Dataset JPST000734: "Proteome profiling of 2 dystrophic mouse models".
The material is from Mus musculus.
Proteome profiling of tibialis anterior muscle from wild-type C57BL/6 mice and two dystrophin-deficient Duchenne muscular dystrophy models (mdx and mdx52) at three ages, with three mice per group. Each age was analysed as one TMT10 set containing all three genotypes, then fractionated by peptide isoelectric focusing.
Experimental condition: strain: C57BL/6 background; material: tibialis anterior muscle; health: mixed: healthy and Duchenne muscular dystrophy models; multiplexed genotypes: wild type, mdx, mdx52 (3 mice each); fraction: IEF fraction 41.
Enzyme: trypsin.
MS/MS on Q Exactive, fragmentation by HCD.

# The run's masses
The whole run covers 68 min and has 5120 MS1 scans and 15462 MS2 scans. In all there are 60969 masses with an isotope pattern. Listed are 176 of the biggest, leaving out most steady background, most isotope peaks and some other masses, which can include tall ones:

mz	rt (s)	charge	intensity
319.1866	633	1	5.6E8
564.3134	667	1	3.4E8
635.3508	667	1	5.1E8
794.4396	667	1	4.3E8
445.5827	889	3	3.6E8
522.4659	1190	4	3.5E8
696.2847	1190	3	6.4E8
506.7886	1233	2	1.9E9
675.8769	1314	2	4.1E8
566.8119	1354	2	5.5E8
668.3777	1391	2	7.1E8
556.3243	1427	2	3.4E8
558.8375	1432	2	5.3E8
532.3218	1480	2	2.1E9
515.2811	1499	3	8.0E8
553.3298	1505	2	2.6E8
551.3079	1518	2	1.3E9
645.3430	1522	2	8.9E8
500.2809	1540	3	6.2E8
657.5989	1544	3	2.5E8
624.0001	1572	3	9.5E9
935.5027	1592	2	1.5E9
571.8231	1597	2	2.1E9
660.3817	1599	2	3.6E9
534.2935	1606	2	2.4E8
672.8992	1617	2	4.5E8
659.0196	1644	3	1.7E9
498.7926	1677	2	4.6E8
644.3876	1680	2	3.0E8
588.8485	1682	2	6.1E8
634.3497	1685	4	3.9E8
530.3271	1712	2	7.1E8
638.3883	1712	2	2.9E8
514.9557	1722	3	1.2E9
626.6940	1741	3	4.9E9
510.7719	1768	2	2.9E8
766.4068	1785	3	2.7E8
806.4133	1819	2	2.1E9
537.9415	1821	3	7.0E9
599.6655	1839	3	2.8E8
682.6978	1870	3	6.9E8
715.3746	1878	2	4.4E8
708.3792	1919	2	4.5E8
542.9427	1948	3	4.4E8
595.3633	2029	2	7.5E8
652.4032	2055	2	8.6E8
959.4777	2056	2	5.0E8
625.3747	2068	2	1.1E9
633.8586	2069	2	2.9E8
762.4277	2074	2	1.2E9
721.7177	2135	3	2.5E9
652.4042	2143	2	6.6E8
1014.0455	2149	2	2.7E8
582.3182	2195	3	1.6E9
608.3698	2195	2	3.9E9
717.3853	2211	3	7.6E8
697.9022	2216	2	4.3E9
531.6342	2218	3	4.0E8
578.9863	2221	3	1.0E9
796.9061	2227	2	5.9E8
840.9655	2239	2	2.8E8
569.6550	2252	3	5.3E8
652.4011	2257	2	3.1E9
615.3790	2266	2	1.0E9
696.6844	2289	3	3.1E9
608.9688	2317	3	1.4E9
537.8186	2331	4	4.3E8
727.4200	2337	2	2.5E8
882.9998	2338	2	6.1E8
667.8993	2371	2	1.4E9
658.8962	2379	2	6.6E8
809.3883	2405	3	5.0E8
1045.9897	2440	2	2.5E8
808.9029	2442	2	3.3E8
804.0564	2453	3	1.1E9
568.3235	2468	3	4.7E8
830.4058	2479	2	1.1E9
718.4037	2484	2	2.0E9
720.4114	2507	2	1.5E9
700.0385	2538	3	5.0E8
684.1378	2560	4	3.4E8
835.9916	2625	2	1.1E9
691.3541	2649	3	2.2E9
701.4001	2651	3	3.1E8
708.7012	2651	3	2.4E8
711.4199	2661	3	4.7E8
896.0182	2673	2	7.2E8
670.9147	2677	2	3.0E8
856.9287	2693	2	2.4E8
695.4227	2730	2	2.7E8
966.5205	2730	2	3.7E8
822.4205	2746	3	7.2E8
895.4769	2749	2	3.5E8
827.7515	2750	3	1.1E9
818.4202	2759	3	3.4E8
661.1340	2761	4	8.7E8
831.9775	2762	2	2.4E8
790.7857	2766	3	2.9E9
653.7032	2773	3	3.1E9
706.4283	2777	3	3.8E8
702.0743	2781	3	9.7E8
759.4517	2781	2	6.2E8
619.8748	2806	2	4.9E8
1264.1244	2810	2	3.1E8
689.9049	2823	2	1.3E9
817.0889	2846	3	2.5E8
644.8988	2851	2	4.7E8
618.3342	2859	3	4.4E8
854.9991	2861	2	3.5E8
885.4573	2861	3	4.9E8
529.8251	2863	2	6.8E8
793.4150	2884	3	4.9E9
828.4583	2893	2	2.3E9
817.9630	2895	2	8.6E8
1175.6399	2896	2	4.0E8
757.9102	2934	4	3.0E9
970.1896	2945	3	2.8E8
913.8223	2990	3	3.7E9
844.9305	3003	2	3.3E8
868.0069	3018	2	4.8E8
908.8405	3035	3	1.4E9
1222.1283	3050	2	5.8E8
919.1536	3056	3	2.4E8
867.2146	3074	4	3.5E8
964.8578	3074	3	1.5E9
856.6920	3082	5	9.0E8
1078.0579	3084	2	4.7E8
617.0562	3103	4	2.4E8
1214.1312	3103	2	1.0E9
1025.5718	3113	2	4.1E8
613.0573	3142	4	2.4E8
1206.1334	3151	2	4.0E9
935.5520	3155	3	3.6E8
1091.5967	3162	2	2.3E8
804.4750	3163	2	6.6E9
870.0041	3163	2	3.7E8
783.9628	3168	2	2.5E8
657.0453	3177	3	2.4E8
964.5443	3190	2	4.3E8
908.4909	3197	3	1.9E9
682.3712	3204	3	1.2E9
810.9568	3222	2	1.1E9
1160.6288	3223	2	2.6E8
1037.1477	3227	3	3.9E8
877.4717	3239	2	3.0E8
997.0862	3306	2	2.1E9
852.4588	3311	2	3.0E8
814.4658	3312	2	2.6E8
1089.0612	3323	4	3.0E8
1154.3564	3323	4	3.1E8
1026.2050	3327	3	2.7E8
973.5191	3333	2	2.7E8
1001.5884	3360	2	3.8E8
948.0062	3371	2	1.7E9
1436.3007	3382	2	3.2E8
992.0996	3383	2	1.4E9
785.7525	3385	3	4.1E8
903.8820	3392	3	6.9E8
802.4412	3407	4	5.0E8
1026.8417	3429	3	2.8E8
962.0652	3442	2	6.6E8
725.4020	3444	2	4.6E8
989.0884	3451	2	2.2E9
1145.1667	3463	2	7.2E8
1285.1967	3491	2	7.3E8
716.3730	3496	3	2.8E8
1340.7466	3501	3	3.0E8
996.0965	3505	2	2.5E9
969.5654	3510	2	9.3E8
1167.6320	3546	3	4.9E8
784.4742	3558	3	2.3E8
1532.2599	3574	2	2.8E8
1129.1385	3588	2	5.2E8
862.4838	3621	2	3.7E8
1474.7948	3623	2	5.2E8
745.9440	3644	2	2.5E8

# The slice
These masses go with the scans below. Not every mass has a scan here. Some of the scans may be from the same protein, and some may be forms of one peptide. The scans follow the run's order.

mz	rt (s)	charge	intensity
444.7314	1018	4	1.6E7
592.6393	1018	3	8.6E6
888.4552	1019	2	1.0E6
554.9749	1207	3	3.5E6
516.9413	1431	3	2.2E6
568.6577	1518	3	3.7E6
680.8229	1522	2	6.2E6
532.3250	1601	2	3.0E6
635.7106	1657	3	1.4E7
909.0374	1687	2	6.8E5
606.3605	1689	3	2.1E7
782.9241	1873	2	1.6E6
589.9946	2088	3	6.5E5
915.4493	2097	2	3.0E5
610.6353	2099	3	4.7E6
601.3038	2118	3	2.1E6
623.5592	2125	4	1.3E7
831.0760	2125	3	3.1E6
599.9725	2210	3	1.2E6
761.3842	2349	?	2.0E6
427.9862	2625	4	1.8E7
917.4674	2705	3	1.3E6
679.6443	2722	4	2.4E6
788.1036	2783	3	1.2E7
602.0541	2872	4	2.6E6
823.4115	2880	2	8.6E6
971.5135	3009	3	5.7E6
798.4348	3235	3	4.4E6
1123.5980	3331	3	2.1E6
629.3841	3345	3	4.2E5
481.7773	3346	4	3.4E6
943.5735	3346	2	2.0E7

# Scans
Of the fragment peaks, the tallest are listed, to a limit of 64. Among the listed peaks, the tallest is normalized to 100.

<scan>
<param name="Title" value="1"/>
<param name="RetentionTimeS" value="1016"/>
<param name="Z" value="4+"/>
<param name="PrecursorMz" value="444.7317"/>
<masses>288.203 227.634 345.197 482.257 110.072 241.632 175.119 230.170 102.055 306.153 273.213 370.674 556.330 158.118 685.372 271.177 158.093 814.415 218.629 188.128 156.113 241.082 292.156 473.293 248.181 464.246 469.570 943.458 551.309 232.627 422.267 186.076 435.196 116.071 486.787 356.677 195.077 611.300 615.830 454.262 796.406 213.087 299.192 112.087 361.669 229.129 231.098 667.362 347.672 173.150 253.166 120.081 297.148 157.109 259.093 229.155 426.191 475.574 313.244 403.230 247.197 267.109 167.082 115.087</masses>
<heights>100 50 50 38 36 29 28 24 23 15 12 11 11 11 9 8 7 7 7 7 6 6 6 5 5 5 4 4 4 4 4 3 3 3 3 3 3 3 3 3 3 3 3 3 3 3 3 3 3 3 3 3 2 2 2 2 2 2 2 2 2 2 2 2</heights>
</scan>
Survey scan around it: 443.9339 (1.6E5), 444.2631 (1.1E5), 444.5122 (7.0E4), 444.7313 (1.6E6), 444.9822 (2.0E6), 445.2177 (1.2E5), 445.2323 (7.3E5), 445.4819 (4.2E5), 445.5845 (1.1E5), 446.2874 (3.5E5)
Assignments: imm. E = 102.055, imm. H = 110.072, imm. R-NH3 = 112.087, y1-H2O = 157.109, y1-NH3 = 158.093, y1 = 175.119, cleaved tag = 230.170, internal EE-CO = 231.098, b2-H2O++ = 232.627, internal EE-H2O = 241.082, b2++ = 241.632, internal EE = 259.093, internal HE = 267.109, y2-NH3 = 271.177, y2 = 288.203, y7++++ = 292.156, b3-H2O++ = 297.148, b3++ = 306.153, b1 = 345.197, b4-H2O++ = 361.669, b4++ = 370.674, y3 = 403.230, y5-CH4SO++ = 422.267, b5-H2O++ = 426.191, b5++ = 435.196, y5++ = 454.262, b2-H2O = 464.246, internal K[+229.1629]D = 473.293, b2 = 482.257, b3 = 611.300
Ranked matches:
1. [+229.1629]-N[+0.9840]HEEEM[+15.9949]K[+229.1629]DLR, probability 99%

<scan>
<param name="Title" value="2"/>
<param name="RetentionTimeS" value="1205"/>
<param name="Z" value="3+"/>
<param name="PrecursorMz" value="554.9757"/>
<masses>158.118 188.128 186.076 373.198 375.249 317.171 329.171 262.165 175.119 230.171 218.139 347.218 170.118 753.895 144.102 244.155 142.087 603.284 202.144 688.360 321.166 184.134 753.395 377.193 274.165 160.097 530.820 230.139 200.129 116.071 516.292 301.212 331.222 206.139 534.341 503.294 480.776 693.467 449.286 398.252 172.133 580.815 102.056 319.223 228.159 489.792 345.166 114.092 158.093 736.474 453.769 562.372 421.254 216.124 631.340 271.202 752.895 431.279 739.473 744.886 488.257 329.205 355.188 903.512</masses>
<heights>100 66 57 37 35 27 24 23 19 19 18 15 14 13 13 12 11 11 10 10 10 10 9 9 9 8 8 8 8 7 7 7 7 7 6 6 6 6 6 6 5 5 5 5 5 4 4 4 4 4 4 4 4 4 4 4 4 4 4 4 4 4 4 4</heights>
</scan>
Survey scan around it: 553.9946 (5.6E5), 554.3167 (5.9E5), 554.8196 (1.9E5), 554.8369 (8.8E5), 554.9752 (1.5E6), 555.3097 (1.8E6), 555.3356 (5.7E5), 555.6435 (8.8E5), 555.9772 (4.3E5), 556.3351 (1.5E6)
Assignments: imm. E = 102.056, y1-NH3 = 158.093, y1 = 175.119, cleaved tag = 230.171, a1 = 331.222, b4++ = 480.776, b2 = 488.257, y4 = 503.294, b5++ = 516.292, y7++ = 530.820, b6++ = 580.815, b3 = 603.284, b7++ = 631.340, b8++ = 688.360
Ranked matches:
1. [+229.1629]-EEDK[+229.1629]AETNIR, probability 90%

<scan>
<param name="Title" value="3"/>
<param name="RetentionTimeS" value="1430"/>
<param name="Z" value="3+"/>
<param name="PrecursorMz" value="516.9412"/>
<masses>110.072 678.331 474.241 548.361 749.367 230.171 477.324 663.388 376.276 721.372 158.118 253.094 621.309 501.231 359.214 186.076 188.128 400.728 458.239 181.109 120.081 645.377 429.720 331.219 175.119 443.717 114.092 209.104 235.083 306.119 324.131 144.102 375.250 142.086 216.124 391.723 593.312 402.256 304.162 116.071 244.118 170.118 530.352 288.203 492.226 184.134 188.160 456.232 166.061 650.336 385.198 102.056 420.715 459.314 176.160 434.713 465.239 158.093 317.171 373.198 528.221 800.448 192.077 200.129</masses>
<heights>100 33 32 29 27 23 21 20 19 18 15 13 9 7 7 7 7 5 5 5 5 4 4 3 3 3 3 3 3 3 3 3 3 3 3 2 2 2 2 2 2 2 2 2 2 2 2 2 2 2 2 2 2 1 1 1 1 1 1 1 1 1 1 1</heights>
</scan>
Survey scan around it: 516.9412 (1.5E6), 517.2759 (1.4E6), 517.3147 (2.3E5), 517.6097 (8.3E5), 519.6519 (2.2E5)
Assignments: imm. E = 102.056, imm. H = 110.072, imm. F = 120.081, internal AH-CO = 181.109, internal AH = 209.104, cleaved tag = 230.171, internal HD = 253.094, internal AHD = 324.131, a1 = 331.219, b1 = 359.214, y1 = 376.276, y5-H2O++ = 391.723, y5++ = 400.728, b6-H2O++ = 434.713, b6++ = 443.717, b2-H2O = 456.232, y2-H2O = 459.314, b2 = 474.241, y2 = 477.324, b7-H2O++ = 492.226, b7++ = 501.231, y3-H2O = 530.352, y3 = 548.361, a3 = 593.312, b3 = 621.309, y4-H2O = 645.377, a4 = 650.336, y4 = 663.388, b4 = 678.331, a5 = 721.372, b5 = 749.367, y5 = 800.448
Ranked matches:
1. [+229.1629]-EDFGAHDATK[+229.1629], probability 99%

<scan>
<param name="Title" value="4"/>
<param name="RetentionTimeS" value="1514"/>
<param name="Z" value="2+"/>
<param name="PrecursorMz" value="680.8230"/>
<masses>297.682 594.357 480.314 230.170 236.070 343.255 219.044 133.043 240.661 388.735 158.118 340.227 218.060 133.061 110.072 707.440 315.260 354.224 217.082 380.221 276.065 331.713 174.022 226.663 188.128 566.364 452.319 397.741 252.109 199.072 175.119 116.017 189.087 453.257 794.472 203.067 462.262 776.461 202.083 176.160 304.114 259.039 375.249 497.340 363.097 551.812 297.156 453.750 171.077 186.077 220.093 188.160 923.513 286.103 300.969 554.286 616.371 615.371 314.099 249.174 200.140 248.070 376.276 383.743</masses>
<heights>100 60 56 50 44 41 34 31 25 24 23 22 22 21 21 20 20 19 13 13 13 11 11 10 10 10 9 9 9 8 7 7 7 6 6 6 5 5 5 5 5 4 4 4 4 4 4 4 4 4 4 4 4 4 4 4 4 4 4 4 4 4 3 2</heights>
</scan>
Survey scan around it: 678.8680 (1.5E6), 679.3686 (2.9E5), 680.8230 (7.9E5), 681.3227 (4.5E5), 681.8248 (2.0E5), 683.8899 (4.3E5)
Assignments: imm. H = 110.072, imm. C(cam) = 133.043, y2-H2O = 218.060, cleaved tag = 230.170, y2 = 236.070, internal SES-H2O = 286.103, internal SES = 304.114, a1 = 315.260, b1 = 343.255, internal SDC[+57.0215] = 363.097, b5-H2O++ = 388.735, b5++ = 397.741, a2 = 452.319, b6-H2O++ = 453.257, b6-NH3++ = 453.750, b6++ = 462.262, b2 = 480.314, b8-H2O++ = 554.286, a3 = 566.364, b3 = 594.357, b4 = 707.440, b5-H2O = 776.461, b5 = 794.472, b6 = 923.513
Ranked matches:
1. [+229.1629]-IHNLSESDC[+57.0215]G, probability 99%

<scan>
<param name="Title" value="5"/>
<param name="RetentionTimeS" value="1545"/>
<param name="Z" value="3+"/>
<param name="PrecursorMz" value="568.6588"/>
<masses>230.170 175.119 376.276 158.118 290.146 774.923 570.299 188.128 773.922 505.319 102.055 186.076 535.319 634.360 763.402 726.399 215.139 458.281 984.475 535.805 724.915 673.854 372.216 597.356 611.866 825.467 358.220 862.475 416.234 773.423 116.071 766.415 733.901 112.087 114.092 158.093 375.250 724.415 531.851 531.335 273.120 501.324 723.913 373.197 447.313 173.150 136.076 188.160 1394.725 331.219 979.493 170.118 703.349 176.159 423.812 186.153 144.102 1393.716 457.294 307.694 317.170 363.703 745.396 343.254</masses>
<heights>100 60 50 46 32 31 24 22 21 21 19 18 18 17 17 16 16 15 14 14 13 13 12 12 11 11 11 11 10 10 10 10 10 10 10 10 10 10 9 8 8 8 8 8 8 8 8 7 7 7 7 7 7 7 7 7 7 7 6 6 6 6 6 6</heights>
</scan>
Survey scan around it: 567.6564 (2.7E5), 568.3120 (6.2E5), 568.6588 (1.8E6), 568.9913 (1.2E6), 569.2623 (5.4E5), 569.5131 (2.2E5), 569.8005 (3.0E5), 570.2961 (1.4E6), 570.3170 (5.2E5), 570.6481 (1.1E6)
Assignments: imm. E = 102.055, imm. R-NH3 = 112.087, cleaved tag = 230.170, b2++ = 307.694, b3-NH3++ = 363.703, b3++ = 372.216, y4-H2O++ = 373.197, y1 = 376.276, y8+++ = 416.234, b1 = 458.281, y2 = 505.319, b6++ = 535.805, b2-NH3 = 597.356, y3 = 634.360, b3-NH3 = 726.399, y4-H2O = 745.396, y4 = 763.402, b4-NH3 = 825.467, y5 = 862.475
Ranked matches:
1. [+229.1629]-K[+100.0160]REVVEEEK[+229.1629], probability 90%

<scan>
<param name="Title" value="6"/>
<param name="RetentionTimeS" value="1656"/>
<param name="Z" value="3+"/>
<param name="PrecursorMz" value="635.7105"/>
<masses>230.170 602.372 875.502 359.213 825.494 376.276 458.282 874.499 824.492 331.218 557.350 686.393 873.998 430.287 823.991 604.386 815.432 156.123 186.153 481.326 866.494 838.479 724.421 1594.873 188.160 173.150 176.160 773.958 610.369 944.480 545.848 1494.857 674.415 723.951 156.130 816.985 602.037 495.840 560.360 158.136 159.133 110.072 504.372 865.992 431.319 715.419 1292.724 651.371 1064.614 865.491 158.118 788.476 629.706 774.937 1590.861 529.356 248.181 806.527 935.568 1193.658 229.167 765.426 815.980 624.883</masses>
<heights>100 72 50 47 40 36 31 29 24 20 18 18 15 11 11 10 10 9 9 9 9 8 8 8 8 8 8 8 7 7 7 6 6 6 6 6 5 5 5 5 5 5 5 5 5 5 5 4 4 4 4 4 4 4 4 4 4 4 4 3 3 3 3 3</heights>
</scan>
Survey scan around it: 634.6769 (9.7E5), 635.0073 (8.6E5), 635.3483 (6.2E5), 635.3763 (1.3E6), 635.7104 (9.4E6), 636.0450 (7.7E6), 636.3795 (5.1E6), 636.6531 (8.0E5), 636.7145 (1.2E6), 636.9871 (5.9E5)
Assignments: cleaved tag = 230.170, a1 = 331.218, b1 = 359.213, y1 = 376.276, a2 = 430.287, b2 = 458.282, y3++ = 481.326, a3 = 529.356, y4++ = 545.848, b3 = 557.350, y2 = 604.386, y5++ = 610.369, p-H2O+++ = 629.706, b7++ = 651.371, b4 = 686.393, y7-H2O++ = 715.419, y7++ = 724.421, b8++ = 765.426, y8++ = 773.958, b5 = 815.432, b6 = 944.480
Ranked matches:
1. [+229.1629]-EVVEEEK[+229.1629]K[+100.0160]K[+229.1629], probability 90%

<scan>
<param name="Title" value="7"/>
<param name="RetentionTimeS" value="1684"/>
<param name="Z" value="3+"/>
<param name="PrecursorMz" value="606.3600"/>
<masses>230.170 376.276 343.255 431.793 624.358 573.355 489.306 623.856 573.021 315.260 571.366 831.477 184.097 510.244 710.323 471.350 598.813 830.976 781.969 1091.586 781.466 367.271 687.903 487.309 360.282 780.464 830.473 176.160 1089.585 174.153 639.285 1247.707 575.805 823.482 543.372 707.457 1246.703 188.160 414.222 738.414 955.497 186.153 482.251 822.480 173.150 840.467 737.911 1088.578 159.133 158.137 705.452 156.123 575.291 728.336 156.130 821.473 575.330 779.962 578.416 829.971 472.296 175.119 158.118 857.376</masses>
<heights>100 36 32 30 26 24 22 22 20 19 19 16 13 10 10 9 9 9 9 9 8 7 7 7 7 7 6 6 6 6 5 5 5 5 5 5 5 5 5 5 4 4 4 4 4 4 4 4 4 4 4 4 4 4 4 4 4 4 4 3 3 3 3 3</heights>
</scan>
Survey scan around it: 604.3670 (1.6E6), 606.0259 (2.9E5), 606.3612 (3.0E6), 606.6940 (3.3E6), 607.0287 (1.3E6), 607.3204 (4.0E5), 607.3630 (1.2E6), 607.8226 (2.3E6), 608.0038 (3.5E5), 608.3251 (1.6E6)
Assignments: cleaved tag = 230.170, a1 = 315.260, b1 = 343.255, y2++ = 367.271, y1 = 376.276, y3++ = 431.793, y4++ = 489.306, a2 = 543.372, b2 = 571.366, y6++ = 575.330, y7++ = 623.856, y7++ iso1 = 624.358, y8++ = 737.911, y8++ iso1 = 738.414, b5 = 840.467, b6 = 955.497, y7 = 1246.703, y7 iso1 = 1247.707
Ranked matches:
1. [+229.1629]-IK[+100.0160]PGDDEK[+229.1629]K[+229.1629], probability 90%

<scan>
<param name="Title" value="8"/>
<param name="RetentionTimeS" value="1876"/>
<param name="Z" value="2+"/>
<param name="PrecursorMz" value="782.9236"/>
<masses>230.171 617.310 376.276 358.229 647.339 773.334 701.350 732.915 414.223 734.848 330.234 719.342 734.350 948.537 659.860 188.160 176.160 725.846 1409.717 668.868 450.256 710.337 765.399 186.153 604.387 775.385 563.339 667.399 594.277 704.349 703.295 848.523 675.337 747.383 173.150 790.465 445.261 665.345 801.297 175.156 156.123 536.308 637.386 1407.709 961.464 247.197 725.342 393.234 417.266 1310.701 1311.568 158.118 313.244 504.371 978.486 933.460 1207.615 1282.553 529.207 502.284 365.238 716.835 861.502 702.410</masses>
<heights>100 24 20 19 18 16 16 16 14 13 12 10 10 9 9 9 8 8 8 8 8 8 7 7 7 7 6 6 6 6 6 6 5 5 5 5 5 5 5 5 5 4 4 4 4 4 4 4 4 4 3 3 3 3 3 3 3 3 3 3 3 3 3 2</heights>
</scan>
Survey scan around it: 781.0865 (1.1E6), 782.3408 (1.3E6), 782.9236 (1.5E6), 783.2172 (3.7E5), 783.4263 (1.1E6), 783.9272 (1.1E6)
Assignments: cleaved tag = 230.171, a1 = 330.234, b1 = 358.229, y1 = 376.276, a2 = 417.266, b2 = 445.261, b3 = 502.284, y2 = 604.387, b4 = 617.310, b5 = 704.349, a6 = 747.383, b6 = 775.385, y3 = 790.465, y4 = 861.502, a7 = 933.460, y5 = 948.537, b7 = 961.464, y8 = 1207.615
Ranked matches:
1. [+229.1629]-QSGDSAWK[+100.0160]K[+229.1629], probability 90%

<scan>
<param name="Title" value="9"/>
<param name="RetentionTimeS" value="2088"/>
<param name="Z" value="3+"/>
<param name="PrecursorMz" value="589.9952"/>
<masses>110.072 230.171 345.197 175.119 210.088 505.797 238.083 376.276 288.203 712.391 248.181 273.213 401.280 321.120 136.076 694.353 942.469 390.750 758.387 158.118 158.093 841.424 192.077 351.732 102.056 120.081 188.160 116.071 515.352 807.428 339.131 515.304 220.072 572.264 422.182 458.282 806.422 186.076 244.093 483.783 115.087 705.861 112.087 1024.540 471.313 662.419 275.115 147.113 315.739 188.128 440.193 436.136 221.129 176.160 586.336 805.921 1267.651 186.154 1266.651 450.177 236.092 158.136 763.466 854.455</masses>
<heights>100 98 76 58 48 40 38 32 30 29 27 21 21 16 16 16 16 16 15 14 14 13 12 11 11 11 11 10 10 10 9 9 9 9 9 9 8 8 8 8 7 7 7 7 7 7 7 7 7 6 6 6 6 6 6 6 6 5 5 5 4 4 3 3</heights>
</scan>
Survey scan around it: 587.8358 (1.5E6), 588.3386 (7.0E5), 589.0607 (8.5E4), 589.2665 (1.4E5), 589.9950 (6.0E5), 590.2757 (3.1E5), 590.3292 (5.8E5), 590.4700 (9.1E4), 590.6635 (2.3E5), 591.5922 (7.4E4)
Assignments: imm. E = 102.056, imm. R-NH3 = 112.087, imm. F = 120.081, cleaved tag = 230.171, internal AGD = 244.093, b1 = 345.197, y1 = 376.276, y4++ = 390.750, y6++ = 505.797, b3 = 515.304, y2-NH3 = 515.352, b4 = 586.336, y3-NH3 = 662.419, y11++ = 712.391, b6 = 758.387, y4-NH3 = 763.466, b7-H2O = 841.424
Ranked matches:
1. [+229.1629]-N[+0.9840]GLAGDTETFRK[+229.1629], probability 95%

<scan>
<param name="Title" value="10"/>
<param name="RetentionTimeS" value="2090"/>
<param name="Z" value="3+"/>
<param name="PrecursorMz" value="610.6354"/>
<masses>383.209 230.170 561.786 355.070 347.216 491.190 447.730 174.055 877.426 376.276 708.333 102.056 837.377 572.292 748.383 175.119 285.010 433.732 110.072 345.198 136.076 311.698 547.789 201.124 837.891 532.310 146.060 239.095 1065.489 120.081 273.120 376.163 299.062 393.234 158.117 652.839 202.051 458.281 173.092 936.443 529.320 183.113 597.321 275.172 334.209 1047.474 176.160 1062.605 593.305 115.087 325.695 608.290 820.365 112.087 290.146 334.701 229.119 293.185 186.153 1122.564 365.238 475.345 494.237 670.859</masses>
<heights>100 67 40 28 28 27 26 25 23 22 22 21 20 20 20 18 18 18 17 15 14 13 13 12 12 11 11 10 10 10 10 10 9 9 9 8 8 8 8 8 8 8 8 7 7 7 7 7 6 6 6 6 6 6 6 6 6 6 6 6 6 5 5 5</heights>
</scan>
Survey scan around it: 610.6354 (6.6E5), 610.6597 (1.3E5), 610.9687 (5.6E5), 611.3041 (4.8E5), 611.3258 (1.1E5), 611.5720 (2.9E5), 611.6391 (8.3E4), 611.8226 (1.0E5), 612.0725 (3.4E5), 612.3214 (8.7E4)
Assignments: imm. E = 102.056, imm. R-NH3 = 112.087, imm. Y = 136.076, internal VT-H2O = 183.113, internal VT = 201.124, internal EV = 229.119, cleaved tag = 230.170, y2-NH3 = 273.120, b2++ = 275.172, y2 = 290.146, b3++ = 325.695, a1 = 365.238, b4++ = 383.209, b1 = 393.234, b5++ = 447.730, y3-NH3 = 491.190, b2-NH3 = 532.310, b7++ = 561.786, b9-H2O++ = 652.839, y5 = 708.333, b4-NH3 = 748.383, y6 = 837.377, b5-NH3 = 877.426, y7 = 936.443, y8-H2O = 1047.474, y8 = 1065.489, b7 = 1122.564
Ranked matches:
1. [+229.1629]-YRTDEVEVTW[+31.9898]RD, probability 90%

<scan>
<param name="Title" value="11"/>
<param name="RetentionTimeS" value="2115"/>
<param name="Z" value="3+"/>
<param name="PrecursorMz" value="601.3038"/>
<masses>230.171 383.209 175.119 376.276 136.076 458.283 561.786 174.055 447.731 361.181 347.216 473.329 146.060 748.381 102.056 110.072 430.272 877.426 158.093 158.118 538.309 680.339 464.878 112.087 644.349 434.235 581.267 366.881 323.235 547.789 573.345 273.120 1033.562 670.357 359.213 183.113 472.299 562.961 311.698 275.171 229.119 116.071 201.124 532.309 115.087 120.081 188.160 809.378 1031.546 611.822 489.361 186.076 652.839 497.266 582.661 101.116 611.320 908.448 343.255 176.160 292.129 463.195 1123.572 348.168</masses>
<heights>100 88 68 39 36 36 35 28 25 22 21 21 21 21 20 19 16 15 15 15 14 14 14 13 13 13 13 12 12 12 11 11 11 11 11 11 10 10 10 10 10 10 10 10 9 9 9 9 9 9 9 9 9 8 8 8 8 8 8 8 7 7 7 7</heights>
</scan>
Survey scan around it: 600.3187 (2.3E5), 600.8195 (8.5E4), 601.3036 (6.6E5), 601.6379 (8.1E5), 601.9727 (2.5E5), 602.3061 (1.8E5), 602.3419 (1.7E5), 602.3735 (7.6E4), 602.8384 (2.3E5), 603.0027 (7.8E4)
Compared with scan 10, the neutral mass is about 27.99 Da lighter. The peaks in common include scan 10's b2++, b4++, b5++ and b7++. Moved by the same mass: scan 10's y5 to 680.339, y6 to 809.378, y7 to 908.448.
Assignments: imm. E = 102.056, imm. R-NH3 = 112.087, imm. Y = 136.076, cleaved tag = 230.171, y2-NH3 = 273.120, b2++ = 275.171, b4++ = 383.209, b5++ = 447.731, y3-NH3 = 463.195, b6++ = 497.266, b2-NH3 = 532.309, b7++ = 561.786, y4 = 581.267, b8++ = 611.320, b8++ iso1 = 611.822, b9-H2O++ = 652.839, y5 = 680.339, b4-NH3 = 748.381, y6 = 809.378, b5-NH3 = 877.426, y7 = 908.448
Ranked matches:
1. [+229.1629]-YRTDEVEVTW[+3.9949]RD, probability 90%

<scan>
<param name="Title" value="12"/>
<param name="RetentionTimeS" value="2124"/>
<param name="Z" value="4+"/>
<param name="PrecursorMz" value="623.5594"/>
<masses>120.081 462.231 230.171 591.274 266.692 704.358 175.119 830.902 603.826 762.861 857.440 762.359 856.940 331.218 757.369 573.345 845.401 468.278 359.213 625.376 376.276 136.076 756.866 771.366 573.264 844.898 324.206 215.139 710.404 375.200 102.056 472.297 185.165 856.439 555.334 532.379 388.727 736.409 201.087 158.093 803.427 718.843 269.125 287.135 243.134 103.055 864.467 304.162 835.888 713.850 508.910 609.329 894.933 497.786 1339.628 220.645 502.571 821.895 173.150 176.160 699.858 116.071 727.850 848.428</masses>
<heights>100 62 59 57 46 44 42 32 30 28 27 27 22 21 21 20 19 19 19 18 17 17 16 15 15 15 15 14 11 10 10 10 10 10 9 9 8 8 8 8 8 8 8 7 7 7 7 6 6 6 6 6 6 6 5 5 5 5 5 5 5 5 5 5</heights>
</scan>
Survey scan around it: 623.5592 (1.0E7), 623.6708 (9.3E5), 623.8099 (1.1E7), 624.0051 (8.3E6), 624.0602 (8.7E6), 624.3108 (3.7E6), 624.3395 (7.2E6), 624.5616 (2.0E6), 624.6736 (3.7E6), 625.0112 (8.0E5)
Assignments: nothing assigned
Ranked matches: no peptide assigned

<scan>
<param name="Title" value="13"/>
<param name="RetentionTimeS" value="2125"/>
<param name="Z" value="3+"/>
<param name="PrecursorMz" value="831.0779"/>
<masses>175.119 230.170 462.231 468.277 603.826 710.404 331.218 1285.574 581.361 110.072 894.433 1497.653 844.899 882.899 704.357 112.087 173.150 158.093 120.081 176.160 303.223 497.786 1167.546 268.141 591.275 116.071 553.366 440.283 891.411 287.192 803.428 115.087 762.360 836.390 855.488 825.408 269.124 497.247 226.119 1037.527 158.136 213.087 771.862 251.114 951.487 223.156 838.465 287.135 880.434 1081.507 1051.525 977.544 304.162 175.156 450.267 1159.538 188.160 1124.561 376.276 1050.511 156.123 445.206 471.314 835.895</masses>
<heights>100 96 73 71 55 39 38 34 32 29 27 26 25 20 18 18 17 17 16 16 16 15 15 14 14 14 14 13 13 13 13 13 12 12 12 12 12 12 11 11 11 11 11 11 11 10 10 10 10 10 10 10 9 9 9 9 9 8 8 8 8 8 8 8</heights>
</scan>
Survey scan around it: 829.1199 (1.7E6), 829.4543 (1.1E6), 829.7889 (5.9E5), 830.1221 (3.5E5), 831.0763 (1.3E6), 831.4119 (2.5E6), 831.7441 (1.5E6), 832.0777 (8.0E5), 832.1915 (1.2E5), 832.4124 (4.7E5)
Assignments: nothing assigned
Ranked matches: no confident match

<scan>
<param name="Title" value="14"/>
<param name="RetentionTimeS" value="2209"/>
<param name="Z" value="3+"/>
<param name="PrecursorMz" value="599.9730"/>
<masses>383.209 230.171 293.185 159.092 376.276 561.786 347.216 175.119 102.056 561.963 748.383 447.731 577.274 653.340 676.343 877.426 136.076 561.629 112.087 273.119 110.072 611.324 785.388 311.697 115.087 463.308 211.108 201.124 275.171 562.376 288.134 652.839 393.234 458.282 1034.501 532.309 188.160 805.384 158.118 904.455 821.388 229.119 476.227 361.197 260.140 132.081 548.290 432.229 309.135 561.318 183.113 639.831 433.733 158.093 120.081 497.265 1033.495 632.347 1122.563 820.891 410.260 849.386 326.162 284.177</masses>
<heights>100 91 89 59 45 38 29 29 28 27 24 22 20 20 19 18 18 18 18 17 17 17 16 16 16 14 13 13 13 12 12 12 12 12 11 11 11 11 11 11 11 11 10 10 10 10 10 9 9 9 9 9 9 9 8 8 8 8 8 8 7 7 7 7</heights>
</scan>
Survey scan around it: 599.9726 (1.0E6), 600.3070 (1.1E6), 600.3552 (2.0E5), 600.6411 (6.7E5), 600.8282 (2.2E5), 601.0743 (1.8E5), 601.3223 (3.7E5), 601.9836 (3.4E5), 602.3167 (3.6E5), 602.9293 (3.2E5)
Compared with scan 11, the neutral mass is about 3.99 Da lighter. Recurring here: that scan's b2++, b4++, b5++, b6++, b7++ and b8++. Moved by the same mass: scan 11's y4 to 577.274, y5 to 676.343, y6 to 805.384, y7 to 904.455.
Assignments: imm. E = 102.056, imm. R-NH3 = 112.087, imm. Y = 136.076, imm. W = 159.092, cleaved tag = 230.171, y2-NH3 = 273.119, b2++ = 275.171, b4++ = 383.209, b1 = 393.234, b5++ = 447.731, y3 = 476.227, b6++ = 497.265, b2-NH3 = 532.309, b7++ = 561.786, y4 = 577.274, b8++ = 611.324, b9-H2O++ = 652.839, y5 = 676.343, b4-NH3 = 748.383, y6 = 805.384, b5-NH3 = 877.426, y7 = 904.455, y8 = 1033.495, b7 = 1122.563
Ranked matches:
1. [+229.1629]-YRTDEVEVTWRD, probability 99%

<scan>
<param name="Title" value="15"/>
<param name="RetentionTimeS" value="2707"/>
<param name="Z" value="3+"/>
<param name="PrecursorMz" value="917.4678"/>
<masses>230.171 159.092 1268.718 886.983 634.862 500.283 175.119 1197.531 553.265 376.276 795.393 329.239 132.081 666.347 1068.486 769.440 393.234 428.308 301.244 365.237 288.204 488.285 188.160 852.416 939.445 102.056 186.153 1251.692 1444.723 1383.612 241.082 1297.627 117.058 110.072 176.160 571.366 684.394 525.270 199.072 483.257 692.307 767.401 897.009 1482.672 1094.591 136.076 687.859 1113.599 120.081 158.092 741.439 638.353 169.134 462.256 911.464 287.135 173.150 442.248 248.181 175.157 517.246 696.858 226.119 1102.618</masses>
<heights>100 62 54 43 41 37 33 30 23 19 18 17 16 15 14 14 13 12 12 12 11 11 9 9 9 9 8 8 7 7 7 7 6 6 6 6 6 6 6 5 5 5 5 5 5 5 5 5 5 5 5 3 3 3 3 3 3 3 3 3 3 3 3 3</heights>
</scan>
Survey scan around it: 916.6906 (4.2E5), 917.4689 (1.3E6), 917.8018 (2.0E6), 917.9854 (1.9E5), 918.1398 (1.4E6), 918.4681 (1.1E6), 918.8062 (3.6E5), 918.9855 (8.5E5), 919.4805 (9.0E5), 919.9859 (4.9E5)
Assignments: imm. E = 102.056, imm. Y = 136.076, y1-NH3 = 158.092, imm. W = 159.092, y1 = 175.119, cleaved tag = 230.171, y2-NH3 = 287.135, a1 = 365.237, b1 = 393.234, y4-NH3 = 483.257, y4 = 500.283, a2 = 525.270, b2 = 553.265, y9++ = 634.862, a3 = 638.353, b3 = 666.347, y10++ = 684.394, a4 = 767.401, internal PANK[+229.1629]E = 769.440, b4 = 795.393, b5 = 852.416, p-H2O+++ = 911.464, b6 = 939.445, b7 = 1068.486, b8 = 1197.531, y9-NH3 = 1251.692, y9 = 1268.718, b9 = 1383.612, b10 = 1482.672
Ranked matches:
1. [+229.1629]-YC[+57.0215]LEGSEEWVPANK[+229.1629]EPVER, probability 99%

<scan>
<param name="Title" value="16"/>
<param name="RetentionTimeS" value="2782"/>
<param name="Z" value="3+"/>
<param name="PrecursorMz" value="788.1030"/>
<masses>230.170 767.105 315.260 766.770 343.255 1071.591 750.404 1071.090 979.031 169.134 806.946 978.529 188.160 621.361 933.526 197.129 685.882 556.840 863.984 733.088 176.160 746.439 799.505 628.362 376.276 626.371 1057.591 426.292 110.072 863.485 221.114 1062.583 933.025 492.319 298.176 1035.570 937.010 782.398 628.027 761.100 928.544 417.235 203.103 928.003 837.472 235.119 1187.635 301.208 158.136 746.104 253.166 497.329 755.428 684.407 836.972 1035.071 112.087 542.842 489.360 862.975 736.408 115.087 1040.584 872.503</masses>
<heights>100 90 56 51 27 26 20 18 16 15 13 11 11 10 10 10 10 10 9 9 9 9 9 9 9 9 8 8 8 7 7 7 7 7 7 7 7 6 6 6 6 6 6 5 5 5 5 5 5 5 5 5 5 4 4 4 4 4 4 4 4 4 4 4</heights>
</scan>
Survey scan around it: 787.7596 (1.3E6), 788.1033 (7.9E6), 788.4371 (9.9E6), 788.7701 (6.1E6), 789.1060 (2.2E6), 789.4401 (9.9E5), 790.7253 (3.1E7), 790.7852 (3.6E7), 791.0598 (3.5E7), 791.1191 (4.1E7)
Assignments: imm. R-NH3 = 112.087, y2-H2O = 203.103, y2 = 221.114, cleaved tag = 230.170, internal PVT = 298.176, a1 = 315.260, b1 = 343.255, y4 = 417.235, b2-CH4SO = 426.292, b3-CH4SO = 497.329, b4-CH4SO = 626.371, p-CH4SO+++ = 766.770, p-CH4SO+++ iso1 = 767.105, b9++ = 782.398, y7 = 799.505, y12++ = 836.972, y12++ iso1 = 837.472, y14-H2O++ = 928.003, y8 = 928.544, y14++ = 937.010, y9 = 1057.591, b14++ = 1071.591
Ranked matches:
1. [+229.1629]-IM[+15.9949]AEK[+229.1629]EEEELLRPVTT, probability 99%

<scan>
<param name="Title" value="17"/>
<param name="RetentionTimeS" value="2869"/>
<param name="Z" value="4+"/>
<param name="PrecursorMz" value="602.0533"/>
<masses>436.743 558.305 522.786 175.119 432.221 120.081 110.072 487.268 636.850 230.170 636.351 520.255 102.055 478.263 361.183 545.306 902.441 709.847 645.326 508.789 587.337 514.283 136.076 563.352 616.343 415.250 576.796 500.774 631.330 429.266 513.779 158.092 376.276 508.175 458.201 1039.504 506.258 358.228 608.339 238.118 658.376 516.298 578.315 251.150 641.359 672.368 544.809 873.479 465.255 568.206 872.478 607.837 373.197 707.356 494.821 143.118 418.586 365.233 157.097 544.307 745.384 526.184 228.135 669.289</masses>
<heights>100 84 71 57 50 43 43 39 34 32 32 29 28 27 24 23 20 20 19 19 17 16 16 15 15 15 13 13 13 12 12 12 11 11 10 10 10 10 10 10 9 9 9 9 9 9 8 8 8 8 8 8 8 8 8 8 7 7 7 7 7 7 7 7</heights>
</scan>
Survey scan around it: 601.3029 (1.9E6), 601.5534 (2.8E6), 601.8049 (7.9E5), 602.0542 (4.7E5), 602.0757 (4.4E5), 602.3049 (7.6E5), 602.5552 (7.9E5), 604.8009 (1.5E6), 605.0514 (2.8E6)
Assignments: imm. E = 102.055, imm. H = 110.072, y1-NH3 = 158.092, y1 = 175.119, cleaved tag = 230.170, b1 = 358.228, y3 = 361.183, y7++ = 373.197, b2 = 429.266, y4 = 432.221, b3 = 516.298, b8++ = 520.255, y5 = 545.306, b9++ = 576.796, b4 = 587.337, y6 = 616.343, b10++ = 645.326, b5 = 658.376, b11++ = 709.847, y7 = 745.384, b7 = 902.441, b8 = 1039.504
Ranked matches:
1. [+229.1629]-QASAAEN[+0.9840]HIHELEEALAGER, probability 98%

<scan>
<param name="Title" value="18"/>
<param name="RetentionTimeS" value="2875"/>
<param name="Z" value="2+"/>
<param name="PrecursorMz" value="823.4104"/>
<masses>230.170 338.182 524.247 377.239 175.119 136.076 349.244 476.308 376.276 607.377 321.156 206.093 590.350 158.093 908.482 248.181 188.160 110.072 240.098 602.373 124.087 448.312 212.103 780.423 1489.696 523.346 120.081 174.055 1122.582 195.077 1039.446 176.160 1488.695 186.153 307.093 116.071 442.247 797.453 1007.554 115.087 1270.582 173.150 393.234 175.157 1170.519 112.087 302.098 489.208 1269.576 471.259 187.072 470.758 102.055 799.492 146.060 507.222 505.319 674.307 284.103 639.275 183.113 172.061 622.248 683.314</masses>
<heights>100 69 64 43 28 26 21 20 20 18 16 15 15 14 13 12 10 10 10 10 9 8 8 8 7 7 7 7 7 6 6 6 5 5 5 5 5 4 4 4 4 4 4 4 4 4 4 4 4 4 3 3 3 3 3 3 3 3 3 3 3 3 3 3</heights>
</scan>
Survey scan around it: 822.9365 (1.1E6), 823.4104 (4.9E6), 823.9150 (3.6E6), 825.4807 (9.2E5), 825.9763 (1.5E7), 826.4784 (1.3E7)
Assignments: imm. E = 102.055, imm. R-NH3 = 112.087, imm. F = 120.081, imm. Y = 136.076, y1-NH3 = 158.093, y1 = 175.119, internal GE = 187.072, cleaved tag = 230.170, internal DGE = 302.098, y2-NH3 = 321.156, y2 = 338.182, a1 = 349.244, b1 = 377.239, a2 = 448.312, b2 = 476.308, y4-NH3 = 507.222, y4 = 524.247, b3 = 590.350, y5-NH3 = 622.248, y5 = 639.275, b4 = 780.423, b5 = 908.482, b6 = 1007.554, y8-NH3 = 1039.446, b7 = 1122.582, y9 = 1170.519, y10 = 1269.576, y10 iso1 = 1270.582
Ranked matches:
1. [+229.1629]-FVNW[+3.9949]QVDGEYR, probability 90%

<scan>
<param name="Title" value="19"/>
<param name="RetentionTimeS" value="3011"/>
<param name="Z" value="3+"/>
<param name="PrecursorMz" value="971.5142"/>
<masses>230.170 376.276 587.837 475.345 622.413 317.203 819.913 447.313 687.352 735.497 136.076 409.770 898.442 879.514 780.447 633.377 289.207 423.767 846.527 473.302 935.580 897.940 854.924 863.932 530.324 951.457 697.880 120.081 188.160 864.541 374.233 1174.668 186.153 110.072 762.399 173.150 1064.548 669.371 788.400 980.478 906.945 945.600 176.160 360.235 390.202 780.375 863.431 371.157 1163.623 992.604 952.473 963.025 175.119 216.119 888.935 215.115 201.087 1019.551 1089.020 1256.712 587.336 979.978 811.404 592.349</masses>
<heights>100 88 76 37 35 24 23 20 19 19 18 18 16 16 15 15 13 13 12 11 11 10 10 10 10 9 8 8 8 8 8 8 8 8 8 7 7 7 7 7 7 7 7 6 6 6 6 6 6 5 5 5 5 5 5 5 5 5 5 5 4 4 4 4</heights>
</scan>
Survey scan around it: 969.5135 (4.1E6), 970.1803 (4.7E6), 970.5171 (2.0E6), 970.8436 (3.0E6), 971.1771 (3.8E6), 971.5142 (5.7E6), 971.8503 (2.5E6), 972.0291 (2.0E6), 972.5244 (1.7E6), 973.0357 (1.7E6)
Assignments: imm. F = 120.081, imm. Y = 136.076, internal AE = 201.087, cleaved tag = 230.170, b2++ = 374.233, y1 = 376.276, b1 = 390.202, b3++ = 423.767, b4++ = 473.302, y2 = 475.345, b5++ = 530.324, b6++ = 587.837, y3 = 622.413, b7++ = 669.371, b8++ = 697.880, y4 = 735.497, b9++ = 762.399, b10-NH3++ = 811.404, b10++ = 819.913, b3 = 846.527, b11-NH3++ = 854.924, b11++ = 863.431, b11++ iso1 = 863.932, y5 = 864.541, b12-H2O++ = 897.940, b12-NH3++ = 898.442, b12++ = 906.945, y6 = 935.580, b4 = 945.600, b6 = 1174.668
Ranked matches:
1. [+229.1629]-C[+57.0215]K[+229.1629]VVNDYGEDSSYAELFVK[+229.1629] with an M+2 precursor, probability 99%

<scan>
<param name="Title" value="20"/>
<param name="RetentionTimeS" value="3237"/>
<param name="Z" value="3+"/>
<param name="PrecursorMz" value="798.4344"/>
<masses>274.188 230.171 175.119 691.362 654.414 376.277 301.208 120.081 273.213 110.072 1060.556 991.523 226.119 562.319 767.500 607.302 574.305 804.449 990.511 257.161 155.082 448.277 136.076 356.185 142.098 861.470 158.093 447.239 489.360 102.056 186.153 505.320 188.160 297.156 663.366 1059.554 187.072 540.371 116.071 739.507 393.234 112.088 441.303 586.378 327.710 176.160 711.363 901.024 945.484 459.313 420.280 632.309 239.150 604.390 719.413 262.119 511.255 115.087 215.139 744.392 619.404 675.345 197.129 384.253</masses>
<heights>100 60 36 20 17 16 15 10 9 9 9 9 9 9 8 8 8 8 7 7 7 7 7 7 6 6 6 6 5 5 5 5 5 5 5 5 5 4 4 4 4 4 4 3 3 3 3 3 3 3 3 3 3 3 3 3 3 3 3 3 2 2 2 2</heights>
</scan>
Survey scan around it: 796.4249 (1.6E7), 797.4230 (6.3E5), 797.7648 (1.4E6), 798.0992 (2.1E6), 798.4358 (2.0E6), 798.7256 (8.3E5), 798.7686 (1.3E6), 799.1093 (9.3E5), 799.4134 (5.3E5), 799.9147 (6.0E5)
Assignments: imm. E = 102.056, imm. R-NH3 = 112.088, imm. F = 120.081, y1-NH3 = 158.093, y1 = 175.119, internal GE = 187.072, cleaved tag = 230.171, y2-NH3 = 257.161, internal FN = 262.119, a1 = 273.213, y2 = 274.188, b1 = 301.208, a2 = 420.280, b2 = 448.277, b3 = 562.319, internal K[+229.1629]LD = 586.378, a4 = 663.366, b4 = 691.362, b5 = 804.449, b6 = 861.470, b7 = 990.511, b7 iso1 = 991.523, b15++ = 1060.556
Ranked matches:
1. [+229.1629]-AFNELGEALAEC[+57.0215]K[+229.1629]LDVR, probability 99%

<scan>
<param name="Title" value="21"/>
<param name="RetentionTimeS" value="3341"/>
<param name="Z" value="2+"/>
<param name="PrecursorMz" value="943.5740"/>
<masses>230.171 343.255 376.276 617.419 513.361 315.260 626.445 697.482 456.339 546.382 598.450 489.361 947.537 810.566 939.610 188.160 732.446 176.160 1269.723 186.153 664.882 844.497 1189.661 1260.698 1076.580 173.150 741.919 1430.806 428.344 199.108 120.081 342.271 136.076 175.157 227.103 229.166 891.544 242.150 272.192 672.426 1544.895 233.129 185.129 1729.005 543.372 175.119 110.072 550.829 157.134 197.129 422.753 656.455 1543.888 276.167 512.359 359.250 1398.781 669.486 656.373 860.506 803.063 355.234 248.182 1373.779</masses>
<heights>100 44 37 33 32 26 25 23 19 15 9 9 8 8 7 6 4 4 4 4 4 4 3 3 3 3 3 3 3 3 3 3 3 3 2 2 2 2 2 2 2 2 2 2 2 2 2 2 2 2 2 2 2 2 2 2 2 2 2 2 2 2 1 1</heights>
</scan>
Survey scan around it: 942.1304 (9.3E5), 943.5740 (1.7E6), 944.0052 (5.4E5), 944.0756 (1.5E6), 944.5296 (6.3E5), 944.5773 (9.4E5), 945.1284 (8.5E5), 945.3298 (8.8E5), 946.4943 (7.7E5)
Assignments: internal LA-CO = 157.134, internal LA = 185.129, cleaved tag = 230.171, internal GLA = 242.150, a1 = 315.260, b1 = 343.255, internal LGLA = 355.234, y1-NH3 = 359.250, y1 = 376.276, a2 = 428.344, b2 = 456.339, y2 = 489.361, b3 = 513.361, y3 = 546.382, a4 = 598.450, y4 = 617.419, b4 = 626.445, a5 = 669.486, b5 = 697.482, y5 = 732.446, b6 = 810.566, y6 = 860.506, b7 = 939.610, y7 = 947.537, y8 = 1076.580, y9 = 1189.661, y10 = 1260.698, b10 = 1269.723, y11 = 1373.779, y12 = 1430.806, y13 = 1543.888, y13 iso1 = 1544.895
Ranked matches:
1. [+229.1629]-ILGLAIESQDAGIK[+229.1629], probability 99%

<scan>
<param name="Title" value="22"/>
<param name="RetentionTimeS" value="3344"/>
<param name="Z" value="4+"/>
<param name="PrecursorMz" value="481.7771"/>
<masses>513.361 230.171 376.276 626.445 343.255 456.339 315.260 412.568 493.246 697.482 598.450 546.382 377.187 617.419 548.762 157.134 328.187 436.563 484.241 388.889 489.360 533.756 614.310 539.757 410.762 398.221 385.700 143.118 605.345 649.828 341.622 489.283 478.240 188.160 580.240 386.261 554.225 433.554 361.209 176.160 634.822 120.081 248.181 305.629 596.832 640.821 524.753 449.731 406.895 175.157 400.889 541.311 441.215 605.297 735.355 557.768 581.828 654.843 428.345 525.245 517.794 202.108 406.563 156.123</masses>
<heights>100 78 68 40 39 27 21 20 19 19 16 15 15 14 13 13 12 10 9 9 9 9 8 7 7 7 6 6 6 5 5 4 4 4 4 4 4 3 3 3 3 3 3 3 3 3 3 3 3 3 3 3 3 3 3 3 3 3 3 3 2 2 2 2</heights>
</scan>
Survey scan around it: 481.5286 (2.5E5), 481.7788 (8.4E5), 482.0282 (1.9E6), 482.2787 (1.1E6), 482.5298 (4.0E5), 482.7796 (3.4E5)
Against scan 21, this peptide measures about 37.95 Da heavier. Recurring here: scan 21's b2, b3, b4, b5, y1, y2, y3 and y4.
Assignments: cleaved tag = 230.171, a1 = 315.260, b1 = 343.255, y1 = 376.276, y5-NH3++ = 377.187, y5++ = 385.700, a2 = 428.345, y6-NH3++ = 441.215, y6++ = 449.731, b2 = 456.339, y7-H2O++ = 484.241, y2 = 489.360, y7++ = 493.246, b3 = 513.361, y3 = 546.382, y8-H2O++ = 548.762, y8++ = 557.768, a4 = 598.450, y9++ = 614.310, y4 = 617.419, b4 = 626.445, y10-H2O++ = 640.821, y10++ = 649.828, b5 = 697.482
Ranked matches:
1. [+229.1629]-ILGLAIESQDAGIK[+229.1629] plus a calcium ion in place of two protons (+37.947 Da), site not determined, probability 90%

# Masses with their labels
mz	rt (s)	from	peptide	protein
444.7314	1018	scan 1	[+229.1629]-N[+0.9840]HEEEM[+15.9949]K[+229.1629]DLR	KRT10 of Homo sapiens (or a close relative), a contaminant
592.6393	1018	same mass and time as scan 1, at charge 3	[+229.1629]-N[+0.9840]HEEEM[+15.9949]K[+229.1629]DLR	KRT10 of Homo sapiens (or a close relative), a contaminant
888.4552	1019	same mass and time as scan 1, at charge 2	[+229.1629]-N[+0.9840]HEEEM[+15.9949]K[+229.1629]DLR	KRT10 of Homo sapiens (or a close relative), a contaminant
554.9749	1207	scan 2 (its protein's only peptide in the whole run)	[+229.1629]-EEDK[+229.1629]AETNIR	Prune2 (rests on one peptide)
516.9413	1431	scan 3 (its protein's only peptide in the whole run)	[+229.1629]-EDFGAHDATK[+229.1629]	Pign (rests on one peptide)
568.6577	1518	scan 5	[+229.1629]-K[+100.0160]REVVEEEK[+229.1629]	Mybpc2
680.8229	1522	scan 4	[+229.1629]-IHNLSESDC[+57.0215]G	Ttn
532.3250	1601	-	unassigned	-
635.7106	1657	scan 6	[+229.1629]-EVVEEEK[+229.1629]K[+100.0160]K[+229.1629]	Mybpc2
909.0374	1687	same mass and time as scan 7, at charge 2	[+229.1629]-IK[+100.0160]PGDDEK[+229.1629]K[+229.1629]	Ttn
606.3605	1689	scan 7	[+229.1629]-IK[+100.0160]PGDDEK[+229.1629]K[+229.1629]	Ttn
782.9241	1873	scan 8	[+229.1629]-QSGDSAWK[+100.0160]K[+229.1629]	Ttn
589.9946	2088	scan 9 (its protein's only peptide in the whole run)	[+229.1629]-N[+0.9840]GLAGDTETFRK[+229.1629]	Cspg4 (rests on one peptide)
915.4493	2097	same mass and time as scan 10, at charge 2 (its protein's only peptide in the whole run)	[+229.1629]-YRTDEVEVTW[+31.9898]RD	Osgep (rests on one peptide)
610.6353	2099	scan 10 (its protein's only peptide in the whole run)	[+229.1629]-YRTDEVEVTW[+31.9898]RD	Osgep (rests on one peptide)
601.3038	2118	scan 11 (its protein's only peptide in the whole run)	[+229.1629]-YRTDEVEVTW[+3.9949]RD	Osgep (rests on one peptide)
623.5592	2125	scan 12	unassigned	-
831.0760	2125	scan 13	unassigned	-
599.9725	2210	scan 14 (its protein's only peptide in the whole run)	[+229.1629]-YRTDEVEVTWRD	Osgep (rests on one peptide)
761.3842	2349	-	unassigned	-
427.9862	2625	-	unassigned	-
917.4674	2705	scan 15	[+229.1629]-YC[+57.0215]LEGSEEWVPANK[+229.1629]EPVER	Mybpc2
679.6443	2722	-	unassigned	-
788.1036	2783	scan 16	[+229.1629]-IM[+15.9949]AEK[+229.1629]EEEELLRPVTT	Ttn
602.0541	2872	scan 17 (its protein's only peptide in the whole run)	[+229.1629]-QASAAEN[+0.9840]HIHELEEALAGER	Lmnb2 (rests on one peptide)
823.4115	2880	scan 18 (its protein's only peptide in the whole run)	[+229.1629]-FVNW[+3.9949]QVDGEYR	Tomm40 (rests on one peptide)
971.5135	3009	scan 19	[+229.1629]-C[+57.0215]K[+229.1629]VVNDYGEDSSYAELFVK[+229.1629] with an M+2 precursor	Ttn
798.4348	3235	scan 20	[+229.1629]-AFNELGEALAEC[+57.0215]K[+229.1629]LDVR	Mybpc2
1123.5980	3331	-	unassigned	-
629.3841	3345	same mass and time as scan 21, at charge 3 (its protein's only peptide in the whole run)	[+229.1629]-ILGLAIESQDAGIK[+229.1629]	Snap23 (rests on one peptide)
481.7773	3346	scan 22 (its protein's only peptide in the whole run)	[+229.1629]-ILGLAIESQDAGIK[+229.1629] plus a calcium ion in place of two protons (+37.947 Da), site not determined	Snap23 (rests on one peptide)
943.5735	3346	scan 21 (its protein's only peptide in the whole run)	[+229.1629]-ILGLAIESQDAGIK[+229.1629]	Snap23 (rests on one peptide)

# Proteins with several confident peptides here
- Scans 4, 7, 8, 16 and 19: 5 peptides of Titin (Ttn, A2ASS6). These scans cover residues 32260-32268, 33430-33448, 33518-33526, 33985-34000 and 34567-34576 of its 35213 residues.
- Scans 5, 6, 15 and 20: 4 peptides of Myosin-binding protein C, fast-type (Mybpc2, Q5XKE0). These scans cover residues 186-196, 770-788 and 1117-1133 of its 1136 residues.